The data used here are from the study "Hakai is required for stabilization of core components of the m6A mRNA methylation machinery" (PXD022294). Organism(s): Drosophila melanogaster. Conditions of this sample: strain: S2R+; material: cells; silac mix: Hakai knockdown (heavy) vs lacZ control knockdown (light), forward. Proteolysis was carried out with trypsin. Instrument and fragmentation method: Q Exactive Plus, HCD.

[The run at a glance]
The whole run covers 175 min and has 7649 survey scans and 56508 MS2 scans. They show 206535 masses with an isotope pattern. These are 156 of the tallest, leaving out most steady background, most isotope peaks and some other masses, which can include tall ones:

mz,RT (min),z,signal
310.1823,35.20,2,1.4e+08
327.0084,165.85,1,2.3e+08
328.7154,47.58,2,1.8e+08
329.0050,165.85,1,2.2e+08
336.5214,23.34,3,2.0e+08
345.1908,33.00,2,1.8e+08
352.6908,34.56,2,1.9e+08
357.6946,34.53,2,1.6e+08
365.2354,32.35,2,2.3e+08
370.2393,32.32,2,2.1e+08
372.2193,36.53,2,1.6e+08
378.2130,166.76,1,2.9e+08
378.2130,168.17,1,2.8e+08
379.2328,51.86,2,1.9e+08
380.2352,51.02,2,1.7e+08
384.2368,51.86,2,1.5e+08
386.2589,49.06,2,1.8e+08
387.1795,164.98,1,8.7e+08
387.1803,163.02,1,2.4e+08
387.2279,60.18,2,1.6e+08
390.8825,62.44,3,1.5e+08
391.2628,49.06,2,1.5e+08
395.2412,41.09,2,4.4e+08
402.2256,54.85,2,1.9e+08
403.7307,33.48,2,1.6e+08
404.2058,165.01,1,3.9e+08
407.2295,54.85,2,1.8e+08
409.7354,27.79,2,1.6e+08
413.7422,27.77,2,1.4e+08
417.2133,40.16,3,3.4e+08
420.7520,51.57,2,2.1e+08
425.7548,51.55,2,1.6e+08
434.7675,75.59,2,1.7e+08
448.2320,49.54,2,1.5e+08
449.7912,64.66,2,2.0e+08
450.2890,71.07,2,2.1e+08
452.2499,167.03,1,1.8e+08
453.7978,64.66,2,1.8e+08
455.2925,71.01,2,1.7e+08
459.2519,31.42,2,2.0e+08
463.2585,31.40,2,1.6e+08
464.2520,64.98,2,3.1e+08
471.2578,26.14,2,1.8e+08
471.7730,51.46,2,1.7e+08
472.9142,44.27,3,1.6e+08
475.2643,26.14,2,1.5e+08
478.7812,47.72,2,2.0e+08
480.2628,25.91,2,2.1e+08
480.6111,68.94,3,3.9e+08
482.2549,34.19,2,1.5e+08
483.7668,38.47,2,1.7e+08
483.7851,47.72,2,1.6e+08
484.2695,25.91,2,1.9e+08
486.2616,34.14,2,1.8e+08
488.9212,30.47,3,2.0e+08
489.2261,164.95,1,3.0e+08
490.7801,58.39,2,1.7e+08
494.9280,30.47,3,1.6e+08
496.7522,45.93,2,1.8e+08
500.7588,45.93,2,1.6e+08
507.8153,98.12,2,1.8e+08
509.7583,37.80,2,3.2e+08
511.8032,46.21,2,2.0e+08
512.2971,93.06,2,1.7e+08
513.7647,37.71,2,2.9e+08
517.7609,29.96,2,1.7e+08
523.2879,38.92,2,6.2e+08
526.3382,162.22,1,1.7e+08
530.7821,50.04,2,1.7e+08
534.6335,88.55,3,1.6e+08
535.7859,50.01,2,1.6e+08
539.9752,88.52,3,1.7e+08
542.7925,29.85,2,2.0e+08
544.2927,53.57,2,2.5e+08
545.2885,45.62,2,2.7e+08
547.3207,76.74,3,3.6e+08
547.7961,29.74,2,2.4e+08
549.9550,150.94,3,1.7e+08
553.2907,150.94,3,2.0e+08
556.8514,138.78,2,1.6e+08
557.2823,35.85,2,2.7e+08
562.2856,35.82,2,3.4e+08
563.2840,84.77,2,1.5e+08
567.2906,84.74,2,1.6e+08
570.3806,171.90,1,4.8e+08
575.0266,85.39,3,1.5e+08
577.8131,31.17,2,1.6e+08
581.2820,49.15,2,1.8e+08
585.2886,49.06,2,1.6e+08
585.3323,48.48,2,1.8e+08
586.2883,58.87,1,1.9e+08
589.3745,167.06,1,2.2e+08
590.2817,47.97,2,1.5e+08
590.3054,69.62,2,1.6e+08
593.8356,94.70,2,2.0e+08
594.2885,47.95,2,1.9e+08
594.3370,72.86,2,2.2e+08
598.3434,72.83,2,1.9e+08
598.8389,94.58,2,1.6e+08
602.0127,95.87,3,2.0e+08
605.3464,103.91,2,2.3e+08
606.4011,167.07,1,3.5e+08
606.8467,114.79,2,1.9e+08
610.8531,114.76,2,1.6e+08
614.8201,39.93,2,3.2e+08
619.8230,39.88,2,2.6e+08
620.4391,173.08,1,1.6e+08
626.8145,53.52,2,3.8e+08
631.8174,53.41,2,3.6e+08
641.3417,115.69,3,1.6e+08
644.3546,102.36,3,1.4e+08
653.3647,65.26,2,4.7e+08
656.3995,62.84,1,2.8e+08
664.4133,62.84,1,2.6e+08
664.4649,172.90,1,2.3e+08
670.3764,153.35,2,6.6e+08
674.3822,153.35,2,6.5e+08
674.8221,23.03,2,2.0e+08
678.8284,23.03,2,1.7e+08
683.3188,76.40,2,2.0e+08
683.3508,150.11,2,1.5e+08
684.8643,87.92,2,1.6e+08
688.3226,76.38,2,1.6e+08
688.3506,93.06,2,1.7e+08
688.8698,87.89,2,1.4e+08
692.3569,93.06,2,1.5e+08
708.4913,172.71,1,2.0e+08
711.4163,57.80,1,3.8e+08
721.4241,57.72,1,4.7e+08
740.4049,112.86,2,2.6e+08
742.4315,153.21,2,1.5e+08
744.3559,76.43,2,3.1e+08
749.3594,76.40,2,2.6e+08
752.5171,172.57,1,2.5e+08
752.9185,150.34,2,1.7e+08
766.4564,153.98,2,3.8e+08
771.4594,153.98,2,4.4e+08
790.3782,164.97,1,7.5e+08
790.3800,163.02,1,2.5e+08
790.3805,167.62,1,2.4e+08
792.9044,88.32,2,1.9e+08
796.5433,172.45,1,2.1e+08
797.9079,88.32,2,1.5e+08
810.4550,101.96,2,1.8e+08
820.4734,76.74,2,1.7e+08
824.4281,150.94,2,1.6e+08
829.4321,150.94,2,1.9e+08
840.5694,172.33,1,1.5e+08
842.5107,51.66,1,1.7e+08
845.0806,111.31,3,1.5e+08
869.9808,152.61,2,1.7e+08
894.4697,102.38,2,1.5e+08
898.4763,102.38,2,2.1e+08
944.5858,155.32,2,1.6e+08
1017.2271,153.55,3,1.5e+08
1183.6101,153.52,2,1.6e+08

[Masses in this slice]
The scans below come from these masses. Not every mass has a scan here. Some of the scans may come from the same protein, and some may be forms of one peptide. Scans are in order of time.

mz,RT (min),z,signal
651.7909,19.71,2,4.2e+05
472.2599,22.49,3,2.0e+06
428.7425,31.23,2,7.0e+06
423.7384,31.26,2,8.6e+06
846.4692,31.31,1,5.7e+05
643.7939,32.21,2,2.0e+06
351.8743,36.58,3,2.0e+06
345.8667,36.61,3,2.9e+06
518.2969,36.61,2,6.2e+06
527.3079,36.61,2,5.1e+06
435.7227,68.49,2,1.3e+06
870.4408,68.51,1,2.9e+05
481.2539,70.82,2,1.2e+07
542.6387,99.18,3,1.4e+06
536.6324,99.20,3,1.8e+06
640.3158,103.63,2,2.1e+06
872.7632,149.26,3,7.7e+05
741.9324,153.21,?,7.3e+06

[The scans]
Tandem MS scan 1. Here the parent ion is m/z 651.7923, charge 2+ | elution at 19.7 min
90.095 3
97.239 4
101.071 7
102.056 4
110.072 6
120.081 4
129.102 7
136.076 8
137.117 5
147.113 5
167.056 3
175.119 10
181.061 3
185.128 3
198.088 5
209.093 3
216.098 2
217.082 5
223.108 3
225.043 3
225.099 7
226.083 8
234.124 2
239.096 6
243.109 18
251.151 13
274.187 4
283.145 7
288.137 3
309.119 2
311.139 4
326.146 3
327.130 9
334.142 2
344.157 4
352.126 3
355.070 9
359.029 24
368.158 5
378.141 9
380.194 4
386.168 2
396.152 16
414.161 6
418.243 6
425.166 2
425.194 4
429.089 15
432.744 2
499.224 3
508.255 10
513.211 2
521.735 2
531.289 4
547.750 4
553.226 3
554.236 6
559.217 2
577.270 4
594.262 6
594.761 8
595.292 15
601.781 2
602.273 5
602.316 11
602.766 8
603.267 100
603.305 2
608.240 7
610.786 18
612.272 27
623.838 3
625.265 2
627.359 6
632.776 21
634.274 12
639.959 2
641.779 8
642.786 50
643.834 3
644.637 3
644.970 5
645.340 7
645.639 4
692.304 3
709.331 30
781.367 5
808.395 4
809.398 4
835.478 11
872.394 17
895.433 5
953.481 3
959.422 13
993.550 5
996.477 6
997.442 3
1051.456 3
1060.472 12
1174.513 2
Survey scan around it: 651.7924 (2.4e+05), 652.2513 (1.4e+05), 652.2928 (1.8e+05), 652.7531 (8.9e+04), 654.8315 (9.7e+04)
Ions assigned:
* 175.119 = y1+
* 274.187 = y2+
* 508.255 = y4+
* 595.292 = y5+
* 709.331 = y6+
* 872.394 = y7+
* 959.422 = y8+
* 1060.472 = y9+
* 1174.513 = y10+
* 243.109 = b2+
* 344.157 = b3+
* 531.289 = y5-CH4SO+
* 692.304 = y6-NH3+
* 808.395 = y7-CH4SO+
* 895.433 = y8-CH4SO+
* 996.477 = y9-CH4SO+
* 521.735 = y9-H2O++
* 225.099 = b2-H2O+
* 226.083 = b2-NH3+
* 326.146 = b3-H2O+
* 327.130 = b3-NH3+
* 414.161 = b4-NH3+
* 101.071 = a1+
* 642.786 = precursor-H2O++
* 334.142 = int SM[+15.9949]V
* 136.076 = Y immonium
* 809.398 = y7-CH4SO+ M+1
Call: QNTSYNSSM[+15.9949]VR (confidence 99%)

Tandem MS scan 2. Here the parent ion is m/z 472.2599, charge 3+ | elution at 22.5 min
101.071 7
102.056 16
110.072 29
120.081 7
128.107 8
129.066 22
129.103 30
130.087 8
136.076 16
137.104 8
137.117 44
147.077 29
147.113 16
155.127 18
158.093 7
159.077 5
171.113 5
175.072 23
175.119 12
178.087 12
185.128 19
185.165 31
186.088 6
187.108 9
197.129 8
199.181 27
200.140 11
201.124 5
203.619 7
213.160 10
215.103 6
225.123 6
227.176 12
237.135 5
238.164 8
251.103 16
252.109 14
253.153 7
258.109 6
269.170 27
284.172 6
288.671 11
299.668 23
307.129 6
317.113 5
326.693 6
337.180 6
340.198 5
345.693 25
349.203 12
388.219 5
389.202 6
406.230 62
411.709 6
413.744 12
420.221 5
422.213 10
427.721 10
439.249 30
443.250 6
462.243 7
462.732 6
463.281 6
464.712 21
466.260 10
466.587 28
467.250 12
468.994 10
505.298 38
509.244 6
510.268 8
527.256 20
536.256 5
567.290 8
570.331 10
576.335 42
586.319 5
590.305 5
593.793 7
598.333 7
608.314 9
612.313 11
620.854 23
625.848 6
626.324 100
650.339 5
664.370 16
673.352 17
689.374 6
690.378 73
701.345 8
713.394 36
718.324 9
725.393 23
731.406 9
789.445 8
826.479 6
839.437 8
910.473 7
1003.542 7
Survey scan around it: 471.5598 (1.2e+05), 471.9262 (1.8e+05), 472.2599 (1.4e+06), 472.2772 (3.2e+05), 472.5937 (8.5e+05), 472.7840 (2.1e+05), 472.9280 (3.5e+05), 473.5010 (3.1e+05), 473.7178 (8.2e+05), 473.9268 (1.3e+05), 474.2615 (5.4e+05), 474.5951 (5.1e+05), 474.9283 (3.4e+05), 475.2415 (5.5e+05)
Ions assigned:
* 155.127 = y1+
* 269.170 = y2+
* 406.230 = y3+
* 203.619 = y3++
* 505.298 = y4+
* 253.153 = y4++
* 576.335 = y5+
* 288.671 = y5++
* 690.378 = y6+
* 345.693 = y6++
* 789.445 = y7+
* 1003.542 = y9+
* 570.331 = y10++
* 620.854 = y11++
* 664.370 = y12++
* 443.250 = y12+++
* 175.072 = b2+
* 527.256 = b5+
* 626.324 = b6+
* 725.393 = b7+
* 839.437 = b8+
* 420.221 = b8++
* 910.473 = b9+
* 137.117 = y1-H2O+
* 388.219 = y3-H2O+
* 389.202 = y3-NH3+
* 673.352 = y6-NH3+
* 337.180 = y6-NH3++
* 258.109 = b3-H2O+
* 509.244 = b5-H2O+
* 608.314 = b6-H2O+
* 411.709 = b8-NH3++
* 147.077 = a2+
* 598.333 = a6+
* 466.260 = precursor-H2O+++
* 466.587 = precursor-NH3+++
* 158.093 = int NA-CO
* 171.113 = int AV
* 186.088 = int NA
* 187.108 = int DV-CO
* 215.103 = int DV
* 237.135 = int VH
* 238.164 = int TK[+8.0142]
* 252.109 = int HN
* 422.213 = int NAVH
* 110.072 = H immonium
Call: SSTK[+8.0142]DVVNAVHNK[+8.0142] (confidence 99%)

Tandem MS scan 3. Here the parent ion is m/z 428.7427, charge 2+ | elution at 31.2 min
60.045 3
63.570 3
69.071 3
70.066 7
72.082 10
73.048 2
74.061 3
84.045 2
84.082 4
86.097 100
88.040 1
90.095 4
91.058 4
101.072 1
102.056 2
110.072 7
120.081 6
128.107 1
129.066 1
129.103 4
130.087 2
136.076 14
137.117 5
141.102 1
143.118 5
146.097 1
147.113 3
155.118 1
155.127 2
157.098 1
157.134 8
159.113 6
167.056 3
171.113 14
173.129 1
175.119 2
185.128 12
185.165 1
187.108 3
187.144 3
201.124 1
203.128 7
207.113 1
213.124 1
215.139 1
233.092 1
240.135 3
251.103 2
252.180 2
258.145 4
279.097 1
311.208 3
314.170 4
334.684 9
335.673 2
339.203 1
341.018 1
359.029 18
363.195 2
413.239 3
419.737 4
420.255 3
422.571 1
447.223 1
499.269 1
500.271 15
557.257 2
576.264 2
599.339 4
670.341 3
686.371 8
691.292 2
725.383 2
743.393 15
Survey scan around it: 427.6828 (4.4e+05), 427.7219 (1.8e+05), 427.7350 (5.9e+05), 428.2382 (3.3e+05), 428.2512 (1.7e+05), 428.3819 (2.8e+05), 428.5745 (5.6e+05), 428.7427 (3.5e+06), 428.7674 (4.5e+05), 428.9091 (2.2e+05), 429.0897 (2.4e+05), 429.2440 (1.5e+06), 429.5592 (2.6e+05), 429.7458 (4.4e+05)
Ions assigned:
* 185.128 = y1+
* 314.170 = y2+
* 413.239 = y3+
* 500.271 = y4+
* 599.339 = y5+
* 686.371 = y6+
* 743.393 = y7+
* 171.113 = b2+
* 258.145 = b3+
* 334.684 = y6-H2O++
* 725.383 = y7-H2O+
* 363.195 = y7-H2O++
* 240.135 = b3-H2O+
* 339.203 = b4-H2O+
* 143.118 = a2+
* 419.737 = precursor-H2O++
* 159.113 = int SV-CO
* 187.108 = int SV
* 60.045 = S immonium
* 72.082 = V immonium
* 84.045 = E-H2O immonium
* 86.097 = L/I immonium
* 102.056 = E immonium
Call: IGSVSVER[+10.0083] (confidence 99%)

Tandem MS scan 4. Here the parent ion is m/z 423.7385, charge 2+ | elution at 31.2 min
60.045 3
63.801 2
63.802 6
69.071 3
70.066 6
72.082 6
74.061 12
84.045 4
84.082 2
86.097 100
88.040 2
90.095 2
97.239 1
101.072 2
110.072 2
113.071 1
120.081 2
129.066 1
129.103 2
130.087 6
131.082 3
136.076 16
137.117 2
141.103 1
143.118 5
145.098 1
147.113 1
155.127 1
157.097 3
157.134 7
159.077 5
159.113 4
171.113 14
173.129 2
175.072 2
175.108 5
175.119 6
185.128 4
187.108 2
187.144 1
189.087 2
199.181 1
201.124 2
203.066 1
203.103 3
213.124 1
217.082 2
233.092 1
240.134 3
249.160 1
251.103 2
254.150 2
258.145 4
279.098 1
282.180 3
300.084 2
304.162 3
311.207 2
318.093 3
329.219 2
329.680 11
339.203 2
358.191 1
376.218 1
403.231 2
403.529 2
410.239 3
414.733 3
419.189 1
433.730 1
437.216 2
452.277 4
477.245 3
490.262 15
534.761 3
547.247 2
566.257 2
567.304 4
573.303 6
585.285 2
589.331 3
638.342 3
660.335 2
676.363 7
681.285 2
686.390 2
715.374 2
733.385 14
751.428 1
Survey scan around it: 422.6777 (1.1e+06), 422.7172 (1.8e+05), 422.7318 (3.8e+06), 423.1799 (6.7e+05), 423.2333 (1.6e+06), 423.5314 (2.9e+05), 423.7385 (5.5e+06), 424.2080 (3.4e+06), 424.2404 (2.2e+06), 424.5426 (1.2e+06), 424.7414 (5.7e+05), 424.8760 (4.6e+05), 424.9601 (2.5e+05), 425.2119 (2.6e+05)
Relative to scan 3, this peptide measures about 10.01 Da lighter. Recurring here: scan 3's b2+ and b3+. Moved by the same mass: scan 3's y1+ to 175.119, y2+ to 304.162, y3+ to 403.231, y4+ to 490.262, y5+ to 589.331.
Ions assigned:
* 175.119 = y1+
* 304.162 = y2+
* 403.231 = y3+
* 490.262 = y4+
* 589.331 = y5+
* 676.363 = y6+
* 733.385 = y7+
* 171.113 = b2+
* 258.145 = b3+
* 329.680 = y6-H2O++
* 715.374 = y7-H2O+
* 358.191 = y7-H2O++
* 240.134 = b3-H2O+
* 339.203 = b4-H2O+
* 143.118 = a2+
* 414.733 = precursor-H2O++
* 159.113 = int SV-CO
* 187.108 = int SV
* 60.045 = S immonium
* 72.082 = V immonium
* 84.045 = E-H2O immonium
* 86.097 = L/I immonium
Call: IGSVSVER (confidence 99%)

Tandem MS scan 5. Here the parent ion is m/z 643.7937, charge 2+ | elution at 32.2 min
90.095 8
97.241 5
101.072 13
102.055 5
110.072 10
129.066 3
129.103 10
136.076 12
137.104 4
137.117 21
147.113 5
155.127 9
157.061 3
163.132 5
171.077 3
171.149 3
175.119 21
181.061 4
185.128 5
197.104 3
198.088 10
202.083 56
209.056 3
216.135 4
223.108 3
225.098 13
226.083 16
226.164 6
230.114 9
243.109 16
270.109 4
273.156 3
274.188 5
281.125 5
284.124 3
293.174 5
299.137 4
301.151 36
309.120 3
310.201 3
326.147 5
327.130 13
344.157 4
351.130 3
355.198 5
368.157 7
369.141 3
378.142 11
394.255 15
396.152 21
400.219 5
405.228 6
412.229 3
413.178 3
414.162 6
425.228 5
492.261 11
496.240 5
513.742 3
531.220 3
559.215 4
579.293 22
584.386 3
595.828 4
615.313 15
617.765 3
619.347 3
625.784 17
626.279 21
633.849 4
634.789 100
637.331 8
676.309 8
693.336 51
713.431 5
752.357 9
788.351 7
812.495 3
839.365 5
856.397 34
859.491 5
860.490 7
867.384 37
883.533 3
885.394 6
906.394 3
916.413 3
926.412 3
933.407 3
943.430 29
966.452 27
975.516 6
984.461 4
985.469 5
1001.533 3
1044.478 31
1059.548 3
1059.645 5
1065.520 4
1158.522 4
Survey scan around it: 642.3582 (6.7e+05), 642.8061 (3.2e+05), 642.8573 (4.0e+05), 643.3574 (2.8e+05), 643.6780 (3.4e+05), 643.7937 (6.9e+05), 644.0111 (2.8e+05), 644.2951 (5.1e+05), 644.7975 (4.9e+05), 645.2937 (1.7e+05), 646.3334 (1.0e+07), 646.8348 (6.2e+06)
Compared with scan 1, this peptide measures about 16.00 Da lighter. Shared peaks include scan 1's b2+, b3+, y1+ and y2+. Moved by the same mass: that scan's y4+ to 492.261, y5+ to 579.293, y6+ to 693.336, y7+ to 856.397, y8+ to 943.430.
Ions assigned:
* 175.119 = y1+
* 274.188 = y2+
* 405.228 = y3+
* 492.261 = y4+
* 579.293 = y5+
* 693.336 = y6+
* 856.397 = y7+
* 943.430 = y8+
* 1044.478 = y9+
* 1158.522 = y10+
* 243.109 = b2+
* 344.157 = b3+
* 676.309 = y6-NH3+
* 839.365 = y7-NH3+
* 926.412 = y8-NH3+
* 513.742 = y9-H2O++
* 225.098 = b2-H2O+
* 226.083 = b2-NH3+
* 326.147 = b3-H2O+
* 327.130 = b3-NH3+
* 413.178 = b4-H2O+
* 414.162 = b4-NH3+
* 101.072 = a1+
* 634.789 = precursor-H2O++
* 202.083 = int NS
* 136.076 = Y immonium
Call: QNTSYNSSMVR (confidence 99%)

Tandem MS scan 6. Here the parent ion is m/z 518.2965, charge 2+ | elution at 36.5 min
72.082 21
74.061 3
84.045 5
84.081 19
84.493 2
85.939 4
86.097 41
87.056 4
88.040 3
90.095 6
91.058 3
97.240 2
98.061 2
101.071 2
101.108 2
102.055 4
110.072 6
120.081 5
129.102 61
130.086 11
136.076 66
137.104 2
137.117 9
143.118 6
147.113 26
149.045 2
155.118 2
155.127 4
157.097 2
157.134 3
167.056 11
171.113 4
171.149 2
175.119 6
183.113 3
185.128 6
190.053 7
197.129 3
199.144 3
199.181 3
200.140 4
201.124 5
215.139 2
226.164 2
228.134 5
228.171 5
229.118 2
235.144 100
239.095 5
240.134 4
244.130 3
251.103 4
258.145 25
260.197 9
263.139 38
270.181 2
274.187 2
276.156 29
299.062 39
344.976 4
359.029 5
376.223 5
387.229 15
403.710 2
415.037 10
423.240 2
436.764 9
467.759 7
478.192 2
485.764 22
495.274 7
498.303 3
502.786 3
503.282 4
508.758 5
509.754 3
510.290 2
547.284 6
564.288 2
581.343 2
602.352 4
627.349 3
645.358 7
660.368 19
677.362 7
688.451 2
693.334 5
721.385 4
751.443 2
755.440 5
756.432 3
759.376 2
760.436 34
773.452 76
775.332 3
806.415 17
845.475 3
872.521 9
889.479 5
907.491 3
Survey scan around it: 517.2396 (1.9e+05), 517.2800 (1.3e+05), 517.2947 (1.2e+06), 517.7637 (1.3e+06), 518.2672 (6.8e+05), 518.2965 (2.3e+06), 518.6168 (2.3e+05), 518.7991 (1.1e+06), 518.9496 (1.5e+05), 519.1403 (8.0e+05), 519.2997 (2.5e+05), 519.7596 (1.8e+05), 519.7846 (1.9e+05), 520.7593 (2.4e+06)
Ions assigned:
* 147.113 = y1+
* 276.156 = y2+
* 547.284 = y4+
* 660.368 = y5+
* 773.452 = y6+
* 387.229 = y6++
* 872.521 = y7+
* 436.764 = y7++
* 263.139 = b2+
* 376.223 = b3+
* 760.436 = b6+
* 889.479 = b7+
* 129.102 = y1-H2O+
* 130.086 = y1-NH3+
* 258.145 = y2-H2O+
* 755.440 = y6-H2O+
* 756.432 = y6-NH3+
* 235.144 = a2+
* 498.303 = int LIRD
* 72.082 = V immonium
* 84.045 = E-H2O immonium
* 84.081 = K-NH3 immonium
* 86.097 = L/I immonium
* 88.040 = D immonium
* 101.108 = K immonium
* 102.055 = E immonium
* 136.076 = Y immonium
Call: YVLIRDEK (confidence 99%)

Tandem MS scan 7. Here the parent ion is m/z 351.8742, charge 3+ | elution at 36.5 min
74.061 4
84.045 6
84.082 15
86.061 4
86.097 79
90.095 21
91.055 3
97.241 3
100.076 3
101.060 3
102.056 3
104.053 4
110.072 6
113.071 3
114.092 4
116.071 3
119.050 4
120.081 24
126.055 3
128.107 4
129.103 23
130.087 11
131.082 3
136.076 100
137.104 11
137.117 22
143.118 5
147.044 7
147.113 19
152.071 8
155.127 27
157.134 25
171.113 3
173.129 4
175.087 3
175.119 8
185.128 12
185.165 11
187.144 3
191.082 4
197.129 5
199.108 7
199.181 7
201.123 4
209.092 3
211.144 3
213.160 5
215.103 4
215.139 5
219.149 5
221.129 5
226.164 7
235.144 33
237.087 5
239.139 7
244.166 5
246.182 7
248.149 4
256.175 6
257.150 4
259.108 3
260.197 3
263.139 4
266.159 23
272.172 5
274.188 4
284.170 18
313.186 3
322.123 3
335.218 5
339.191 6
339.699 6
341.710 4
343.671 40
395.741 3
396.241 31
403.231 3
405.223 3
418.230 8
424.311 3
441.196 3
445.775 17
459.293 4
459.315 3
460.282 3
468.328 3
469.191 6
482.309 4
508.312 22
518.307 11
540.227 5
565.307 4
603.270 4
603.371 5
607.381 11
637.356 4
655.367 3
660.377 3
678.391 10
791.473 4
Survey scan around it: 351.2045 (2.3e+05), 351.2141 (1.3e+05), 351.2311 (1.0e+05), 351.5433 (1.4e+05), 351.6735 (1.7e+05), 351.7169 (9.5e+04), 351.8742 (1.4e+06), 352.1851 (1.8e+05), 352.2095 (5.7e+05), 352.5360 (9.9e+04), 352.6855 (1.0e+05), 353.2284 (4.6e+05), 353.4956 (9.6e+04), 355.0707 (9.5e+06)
Relative to scan 6, this peptide measures about 18.02 Da heavier. Shared peaks include that scan's b2+. Shifted by that mass, divided by the ion's charge: that scan's y4+ to 565.307, y5+ to 678.391, y6+ to 791.473, y6++ to 396.241, y7++ to 445.775.
Ions assigned:
* 155.127 = y1+
* 284.170 = y2+
* 565.307 = y4+
* 678.391 = y5+
* 339.699 = y5++
* 791.473 = y6+
* 396.241 = y6++
* 445.775 = y7++
* 263.139 = b2+
* 137.117 = y1-H2O+
* 266.159 = y2-H2O+
* 660.377 = y5-H2O+
* 235.144 = a2+
* 508.312 = int LIR[+10.0083]D
* 84.045 = E-H2O immonium
* 86.097 = L/I immonium
* 102.056 = E immonium
* 136.076 = Y immonium
Call: YVLIR[+10.0083]DEK[+8.0142] (confidence 99%)

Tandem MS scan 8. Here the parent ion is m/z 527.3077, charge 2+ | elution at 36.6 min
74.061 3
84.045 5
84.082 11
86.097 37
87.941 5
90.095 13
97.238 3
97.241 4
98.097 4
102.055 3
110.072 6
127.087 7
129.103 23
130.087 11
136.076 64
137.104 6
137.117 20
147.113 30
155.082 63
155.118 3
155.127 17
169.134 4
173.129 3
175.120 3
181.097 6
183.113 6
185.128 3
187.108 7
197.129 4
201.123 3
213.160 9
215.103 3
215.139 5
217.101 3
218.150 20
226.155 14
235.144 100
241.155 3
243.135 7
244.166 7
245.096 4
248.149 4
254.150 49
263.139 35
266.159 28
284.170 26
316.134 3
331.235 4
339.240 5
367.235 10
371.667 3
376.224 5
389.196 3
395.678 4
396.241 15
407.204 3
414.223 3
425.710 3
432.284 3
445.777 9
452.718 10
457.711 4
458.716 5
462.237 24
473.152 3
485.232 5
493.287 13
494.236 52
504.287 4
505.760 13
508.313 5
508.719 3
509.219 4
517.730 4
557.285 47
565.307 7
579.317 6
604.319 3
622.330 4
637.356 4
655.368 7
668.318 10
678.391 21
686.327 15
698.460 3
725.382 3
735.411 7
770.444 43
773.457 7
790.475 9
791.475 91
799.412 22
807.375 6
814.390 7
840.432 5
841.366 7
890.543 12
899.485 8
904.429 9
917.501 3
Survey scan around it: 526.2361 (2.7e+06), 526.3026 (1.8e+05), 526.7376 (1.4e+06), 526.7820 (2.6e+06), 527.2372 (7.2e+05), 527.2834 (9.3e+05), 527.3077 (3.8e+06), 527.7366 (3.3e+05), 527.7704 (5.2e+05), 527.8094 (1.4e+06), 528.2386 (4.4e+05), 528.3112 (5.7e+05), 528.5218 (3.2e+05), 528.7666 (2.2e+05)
Same neutral mass as scan 7, at another charge and at about the same time. The peaks in common include scan 7's b2+, y1+, y2+, y4+, y5+, y6+, y6++ and y7++.
Ions assigned:
* 155.127 = y1+
* 284.170 = y2+
* 565.307 = y4+
* 678.391 = y5+
* 791.475 = y6+
* 396.241 = y6++
* 890.543 = y7+
* 445.777 = y7++
* 263.139 = b2+
* 376.224 = b3+
* 770.444 = b6+
* 899.485 = b7+
* 137.117 = y1-H2O+
* 266.159 = y2-H2O+
* 235.144 = a2+
* 213.160 = int VL
* 508.313 = int LIR[+10.0083]D
* 84.045 = E-H2O immonium
* 86.097 = L/I immonium
* 102.055 = E immonium
* 136.076 = Y immonium
Call: YVLIR[+10.0083]DEK[+8.0142] (confidence 99%)

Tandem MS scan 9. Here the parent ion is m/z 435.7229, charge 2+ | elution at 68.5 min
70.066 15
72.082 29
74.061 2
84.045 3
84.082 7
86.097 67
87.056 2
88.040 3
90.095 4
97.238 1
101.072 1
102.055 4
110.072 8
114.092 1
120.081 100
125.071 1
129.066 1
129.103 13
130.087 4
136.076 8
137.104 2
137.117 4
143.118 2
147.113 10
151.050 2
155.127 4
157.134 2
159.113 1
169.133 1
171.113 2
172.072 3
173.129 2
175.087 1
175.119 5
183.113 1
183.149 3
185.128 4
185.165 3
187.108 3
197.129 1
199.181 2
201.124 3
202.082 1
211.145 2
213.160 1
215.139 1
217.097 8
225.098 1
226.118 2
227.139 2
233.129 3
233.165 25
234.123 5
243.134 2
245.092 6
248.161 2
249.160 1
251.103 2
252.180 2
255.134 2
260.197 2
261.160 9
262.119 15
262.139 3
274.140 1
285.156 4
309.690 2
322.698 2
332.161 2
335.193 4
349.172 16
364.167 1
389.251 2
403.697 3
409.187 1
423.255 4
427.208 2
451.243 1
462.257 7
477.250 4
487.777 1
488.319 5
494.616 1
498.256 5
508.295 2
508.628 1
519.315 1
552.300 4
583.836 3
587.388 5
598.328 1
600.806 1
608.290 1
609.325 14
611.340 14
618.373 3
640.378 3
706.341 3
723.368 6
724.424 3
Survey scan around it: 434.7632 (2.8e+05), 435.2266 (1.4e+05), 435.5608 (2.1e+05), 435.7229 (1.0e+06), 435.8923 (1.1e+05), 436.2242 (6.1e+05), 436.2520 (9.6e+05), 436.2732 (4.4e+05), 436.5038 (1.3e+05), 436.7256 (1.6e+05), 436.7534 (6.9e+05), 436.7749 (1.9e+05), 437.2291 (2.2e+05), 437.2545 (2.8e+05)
Ions assigned:
* 147.113 = y1+
* 262.139 = y2+
* 349.172 = y3+
* 462.257 = y4+
* 609.325 = y5+
* 723.368 = y6+
* 262.119 = b2+
* 409.187 = b3+
* 129.103 = y1-H2O+
* 130.087 = y1-NH3+
* 706.341 = y6-NH3+
* 245.092 = b2-NH3+
* 234.123 = a2+
* 427.208 = precursor-NH3++
* 173.129 = int IS-CO
* 183.113 = int IS-H2O
* 201.124 = int IS
* 233.165 = int FI-CO
* 261.160 = int FI
* 84.082 = K-NH3 immonium
* 86.097 = L/I immonium
* 87.056 = N immonium
* 88.040 = D immonium
* 120.081 = F immonium
Call: FNFISDK (confidence 99%)
Probable second peptide in the scan: NGLVVTLR (2+, m/z 436.27): b2+ 172.072, y1+ 175.119, b3+ 285.156, y3+ 389.251, y4+ 488.319, y5+ 587.388

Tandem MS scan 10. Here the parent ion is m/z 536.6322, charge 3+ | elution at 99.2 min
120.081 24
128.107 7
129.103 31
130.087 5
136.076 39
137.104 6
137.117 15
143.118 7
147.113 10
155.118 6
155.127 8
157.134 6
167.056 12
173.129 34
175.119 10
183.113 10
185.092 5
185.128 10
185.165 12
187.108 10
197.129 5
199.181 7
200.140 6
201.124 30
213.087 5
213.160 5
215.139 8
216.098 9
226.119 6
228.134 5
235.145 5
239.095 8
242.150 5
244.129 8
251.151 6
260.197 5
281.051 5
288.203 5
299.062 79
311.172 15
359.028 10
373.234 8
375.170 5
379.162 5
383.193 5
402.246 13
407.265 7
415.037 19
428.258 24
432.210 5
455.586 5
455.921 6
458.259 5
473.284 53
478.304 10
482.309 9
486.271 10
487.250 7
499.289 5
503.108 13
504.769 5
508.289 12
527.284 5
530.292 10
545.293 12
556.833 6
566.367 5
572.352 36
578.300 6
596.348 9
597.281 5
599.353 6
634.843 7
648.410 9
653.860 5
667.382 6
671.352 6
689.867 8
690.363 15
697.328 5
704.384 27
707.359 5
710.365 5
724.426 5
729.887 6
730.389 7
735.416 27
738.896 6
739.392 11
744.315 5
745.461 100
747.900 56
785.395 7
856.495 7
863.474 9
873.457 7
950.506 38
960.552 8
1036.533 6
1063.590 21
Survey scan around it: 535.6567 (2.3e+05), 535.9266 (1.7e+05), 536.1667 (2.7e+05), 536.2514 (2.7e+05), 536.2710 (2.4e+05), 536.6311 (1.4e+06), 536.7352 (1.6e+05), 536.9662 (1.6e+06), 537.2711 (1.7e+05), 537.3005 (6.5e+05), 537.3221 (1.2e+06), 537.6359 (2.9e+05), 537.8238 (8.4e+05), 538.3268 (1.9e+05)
Ions assigned:
* 175.119 = y1+
* 288.203 = y2+
* 402.246 = y3+
* 473.284 = y4+
* 572.352 = y5+
* 735.416 = y6+
* 863.474 = y7+
* 950.506 = y8+
* 1063.590 = y9+
* 596.348 = y10++
* 653.860 = y11++
* 704.384 = y12++
* 747.900 = y13++
* 201.124 = b2+
* 545.293 = b5+
* 1036.533 = b9+
* 738.896 = y13-H2O++
* 739.392 = y13-NH3++
* 183.113 = b2-H2O+
* 527.284 = b5-H2O+
* 173.129 = a2+
* 379.162 = int SQY
* 432.210 = int STDK
* 458.259 = int TDKL
* 136.076 = Y immonium
Call: ISTDKLSQYVANLR (confidence 99%)
Probable second peptide in the scan: MTHNLLLNYGLYR (3+, m/z 536.62): y4+ 508.289, b5+ 597.281, y5+ 671.352, b6+ 710.365, y6+ 785.395

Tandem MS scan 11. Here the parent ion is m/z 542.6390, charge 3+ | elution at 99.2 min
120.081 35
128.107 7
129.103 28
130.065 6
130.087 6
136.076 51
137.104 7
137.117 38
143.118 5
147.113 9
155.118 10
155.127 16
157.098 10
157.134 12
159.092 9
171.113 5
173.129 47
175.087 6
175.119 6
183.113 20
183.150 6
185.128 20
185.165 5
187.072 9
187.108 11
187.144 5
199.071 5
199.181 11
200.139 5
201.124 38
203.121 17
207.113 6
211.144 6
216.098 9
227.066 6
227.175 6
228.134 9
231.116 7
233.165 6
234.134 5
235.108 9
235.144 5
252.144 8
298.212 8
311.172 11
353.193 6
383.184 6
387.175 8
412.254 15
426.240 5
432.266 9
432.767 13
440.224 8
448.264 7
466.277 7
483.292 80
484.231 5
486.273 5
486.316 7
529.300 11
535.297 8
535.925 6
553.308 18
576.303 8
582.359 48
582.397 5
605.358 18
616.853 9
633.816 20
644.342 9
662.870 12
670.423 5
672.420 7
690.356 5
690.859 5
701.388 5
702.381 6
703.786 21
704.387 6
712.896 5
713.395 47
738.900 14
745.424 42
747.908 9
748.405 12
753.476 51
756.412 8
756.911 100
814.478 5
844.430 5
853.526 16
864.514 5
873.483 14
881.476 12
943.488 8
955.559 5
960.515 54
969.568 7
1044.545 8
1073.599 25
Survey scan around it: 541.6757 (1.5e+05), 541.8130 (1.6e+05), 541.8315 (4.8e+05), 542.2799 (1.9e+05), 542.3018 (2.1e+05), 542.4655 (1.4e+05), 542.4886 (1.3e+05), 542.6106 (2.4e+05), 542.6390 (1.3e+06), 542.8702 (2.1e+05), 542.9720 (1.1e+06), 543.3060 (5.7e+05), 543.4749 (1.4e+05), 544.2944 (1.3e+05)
Against scan 10, this peptide measures about 18.02 Da heavier. Shared peaks include that scan's b2+. Shifted by that mass, divided by the ion's charge: that scan's y10++ to 605.358, y11++ to 662.870, y12++ to 713.395, y13++ to 756.911.
Ions assigned:
* 185.128 = y1+
* 298.212 = y2+
* 412.254 = y3+
* 483.292 = y4+
* 582.359 = y5+
* 745.424 = y6+
* 873.483 = y7+
* 960.515 = y8+
* 1073.599 = y9+
* 605.358 = y10++
* 662.870 = y11++
* 713.395 = y12++
* 756.911 = y13++
* 201.124 = b2+
* 553.308 = b5+
* 881.476 = b8+
* 1044.545 = b9+
* 943.488 = y8-NH3+
* 704.387 = y12-H2O++
* 747.908 = y13-H2O++
* 748.405 = y13-NH3++
* 183.113 = b2-H2O+
* 535.297 = b5-H2O+
* 173.129 = a2+
* 143.118 = int VA-CO
* 171.113 = int VA
* 200.139 = int NL-CO
* 216.098 = int SQ
* 228.134 = int NL
* 252.144 = int DK[+8.0142]
* 353.193 = int TDK[+8.0142]
* 440.224 = int STDK[+8.0142]
* 466.277 = int TDK[+8.0142]L
* 136.076 = Y immonium
Call: ISTDK[+8.0142]LSQYVANLR[+10.0083] (confidence 99%)

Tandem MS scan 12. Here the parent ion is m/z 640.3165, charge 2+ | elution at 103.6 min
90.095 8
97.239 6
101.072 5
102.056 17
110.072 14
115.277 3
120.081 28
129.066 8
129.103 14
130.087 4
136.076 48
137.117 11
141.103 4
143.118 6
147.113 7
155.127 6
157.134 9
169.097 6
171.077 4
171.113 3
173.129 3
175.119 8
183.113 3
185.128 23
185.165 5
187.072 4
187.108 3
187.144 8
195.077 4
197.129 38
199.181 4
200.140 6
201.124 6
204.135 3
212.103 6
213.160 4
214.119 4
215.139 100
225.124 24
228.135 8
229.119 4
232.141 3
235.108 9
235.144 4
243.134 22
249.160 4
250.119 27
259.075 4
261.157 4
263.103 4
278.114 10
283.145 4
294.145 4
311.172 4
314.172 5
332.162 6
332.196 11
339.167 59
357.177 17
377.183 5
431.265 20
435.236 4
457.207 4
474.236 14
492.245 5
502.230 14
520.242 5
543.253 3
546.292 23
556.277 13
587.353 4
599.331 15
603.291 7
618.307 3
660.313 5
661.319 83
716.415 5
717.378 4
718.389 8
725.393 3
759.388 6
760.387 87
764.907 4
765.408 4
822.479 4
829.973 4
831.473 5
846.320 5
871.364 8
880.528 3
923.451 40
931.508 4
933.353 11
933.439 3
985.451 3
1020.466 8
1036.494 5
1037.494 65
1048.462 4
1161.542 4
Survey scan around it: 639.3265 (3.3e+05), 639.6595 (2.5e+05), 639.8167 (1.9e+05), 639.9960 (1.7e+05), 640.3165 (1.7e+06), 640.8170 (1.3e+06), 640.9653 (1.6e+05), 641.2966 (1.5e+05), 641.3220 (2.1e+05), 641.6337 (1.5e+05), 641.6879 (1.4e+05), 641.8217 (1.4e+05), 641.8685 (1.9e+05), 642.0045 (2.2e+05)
Ions assigned:
* 185.128 = y1+
* 332.196 = y2+
* 431.265 = y3+
* 546.292 = y4+
* 661.319 = y5+
* 760.387 = y6+
* 923.451 = y7+
* 1037.494 = y8+
* 243.134 = b2+
* 357.177 = b3+
* 520.242 = b4+
* 1020.466 = y8-NH3+
* 225.124 = b2-H2O+
* 339.167 = b3-H2O+
* 502.230 = b4-H2O+
* 102.056 = a1+
* 215.139 = a2+
* 492.245 = a4+
* 200.140 = int IN-CO
* 228.135 = int IN
* 250.119 = int NY-CO
* 278.114 = int NY
* 377.183 = int NYV
* 120.081 = F immonium
* 136.076 = Y immonium
Call: EINYVDDVFR[+10.0083] (confidence 99%)

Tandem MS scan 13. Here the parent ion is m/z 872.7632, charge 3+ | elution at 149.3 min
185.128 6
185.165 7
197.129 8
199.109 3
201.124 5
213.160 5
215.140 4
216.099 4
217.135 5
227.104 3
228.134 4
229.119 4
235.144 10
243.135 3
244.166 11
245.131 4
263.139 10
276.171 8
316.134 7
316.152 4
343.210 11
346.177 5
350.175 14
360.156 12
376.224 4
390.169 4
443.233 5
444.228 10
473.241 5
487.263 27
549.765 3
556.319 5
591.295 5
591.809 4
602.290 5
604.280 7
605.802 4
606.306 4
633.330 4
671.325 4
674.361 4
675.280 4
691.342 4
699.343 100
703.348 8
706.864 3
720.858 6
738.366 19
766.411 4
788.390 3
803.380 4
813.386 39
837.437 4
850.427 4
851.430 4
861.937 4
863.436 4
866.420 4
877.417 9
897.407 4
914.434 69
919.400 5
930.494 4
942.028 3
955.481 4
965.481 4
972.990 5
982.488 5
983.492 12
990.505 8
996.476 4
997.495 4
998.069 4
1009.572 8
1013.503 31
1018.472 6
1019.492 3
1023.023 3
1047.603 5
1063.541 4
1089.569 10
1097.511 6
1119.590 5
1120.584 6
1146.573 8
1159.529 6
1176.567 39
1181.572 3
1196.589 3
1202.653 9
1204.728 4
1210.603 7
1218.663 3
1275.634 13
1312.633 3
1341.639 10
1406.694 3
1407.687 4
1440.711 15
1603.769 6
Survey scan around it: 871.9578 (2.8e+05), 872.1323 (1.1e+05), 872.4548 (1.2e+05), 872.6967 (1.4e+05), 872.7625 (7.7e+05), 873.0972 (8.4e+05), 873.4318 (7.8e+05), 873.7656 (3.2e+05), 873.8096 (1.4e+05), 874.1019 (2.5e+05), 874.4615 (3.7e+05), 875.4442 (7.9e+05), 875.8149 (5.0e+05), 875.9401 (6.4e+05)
Ions assigned:
* 343.210 = y3+
* 487.263 = y5+
* 602.290 = y6+
* 699.343 = y7+
* 350.175 = y7++
* 813.386 = y8+
* 914.434 = y9+
* 1013.503 = y10+
* 1176.567 = y11+
* 1275.634 = y12+
* 738.366 = b6+
* 982.488 = b8+
* 1097.511 = b9+
* 1210.603 = b10+
* 605.802 = b10++
* 1341.639 = b11+
* 671.325 = b11++
* 1440.711 = b12+
* 720.858 = b12++
* 1603.769 = b13+
* 897.407 = y9-NH3+
* 996.476 = y10-NH3+
* 851.430 = precursor-CH4SO+++
* 201.124 = int VT
* 216.099 = int TN
* 217.135 = int PF-CO
* 229.119 = int DL
* 235.144 = int VY-CO
* 245.131 = int PF
* 263.139 = int VY
* 276.171 = int FK
* 316.134 = int PAM[+15.9949]
* 360.156 = int PFD
* 444.228 = int KPAM[+15.9949]
* 473.241 = int PFDL
* 604.280 = int PFDLM
* 675.280 = int PAM[+15.9949]PFD
* 703.348 = int PFDLMV
* 606.306 = b10++ M+1
Call: FFKPAM[+15.9949]PFDLMVYVTNPDGSPAR (confidence 99%)

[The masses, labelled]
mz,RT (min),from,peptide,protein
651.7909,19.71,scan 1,QNTSYNSSM[+15.9949]VR,GM01209p (Q95SF0)
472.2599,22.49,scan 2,SSTK[+8.0142]DVVNAVHNK[+8.0142],GM01209p (Q95SF0)
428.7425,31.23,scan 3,IGSVSVER[+10.0083],GM01209p (Q95SF0)
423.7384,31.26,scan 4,IGSVSVER,GM01209p (Q95SF0)
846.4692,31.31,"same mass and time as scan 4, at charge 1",IGSVSVER,GM01209p (Q95SF0)
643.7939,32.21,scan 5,QNTSYNSSMVR,GM01209p (Q95SF0)
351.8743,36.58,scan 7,YVLIR[+10.0083]DEK[+8.0142],GM01209p (Q95SF0)
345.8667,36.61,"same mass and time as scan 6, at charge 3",YVLIRDEK,GM01209p (Q95SF0)
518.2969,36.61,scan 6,YVLIRDEK,GM01209p (Q95SF0)
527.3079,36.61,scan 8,YVLIR[+10.0083]DEK[+8.0142],GM01209p (Q95SF0)
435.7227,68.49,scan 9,FNFISDK,GM01209p (Q95SF0)
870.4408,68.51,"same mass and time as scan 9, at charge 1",FNFISDK,GM01209p (Q95SF0)
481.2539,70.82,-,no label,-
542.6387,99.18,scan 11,ISTDK[+8.0142]LSQYVANLR[+10.0083],GM01209p (Q95SF0)
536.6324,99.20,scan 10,ISTDKLSQYVANLR,GM01209p (Q95SF0)
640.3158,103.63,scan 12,EINYVDDVFR[+10.0083],GM01209p (Q95SF0)
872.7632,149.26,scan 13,FFKPAM[+15.9949]PFDLMVYVTNPDGSPAR,"C3 of Bos taurus, a contaminant"
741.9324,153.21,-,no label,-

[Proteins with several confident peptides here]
- Scans 1, 2, 3, 4, 5, 6, 7, 8, 9, 10, 11 and 12: 7 peptides of GM01209p (CG6479, Q95SF0). These scans cover residues 171-181, 298-311, 325-334, 343-350, 451-471 and 487-493 of its 542 residues.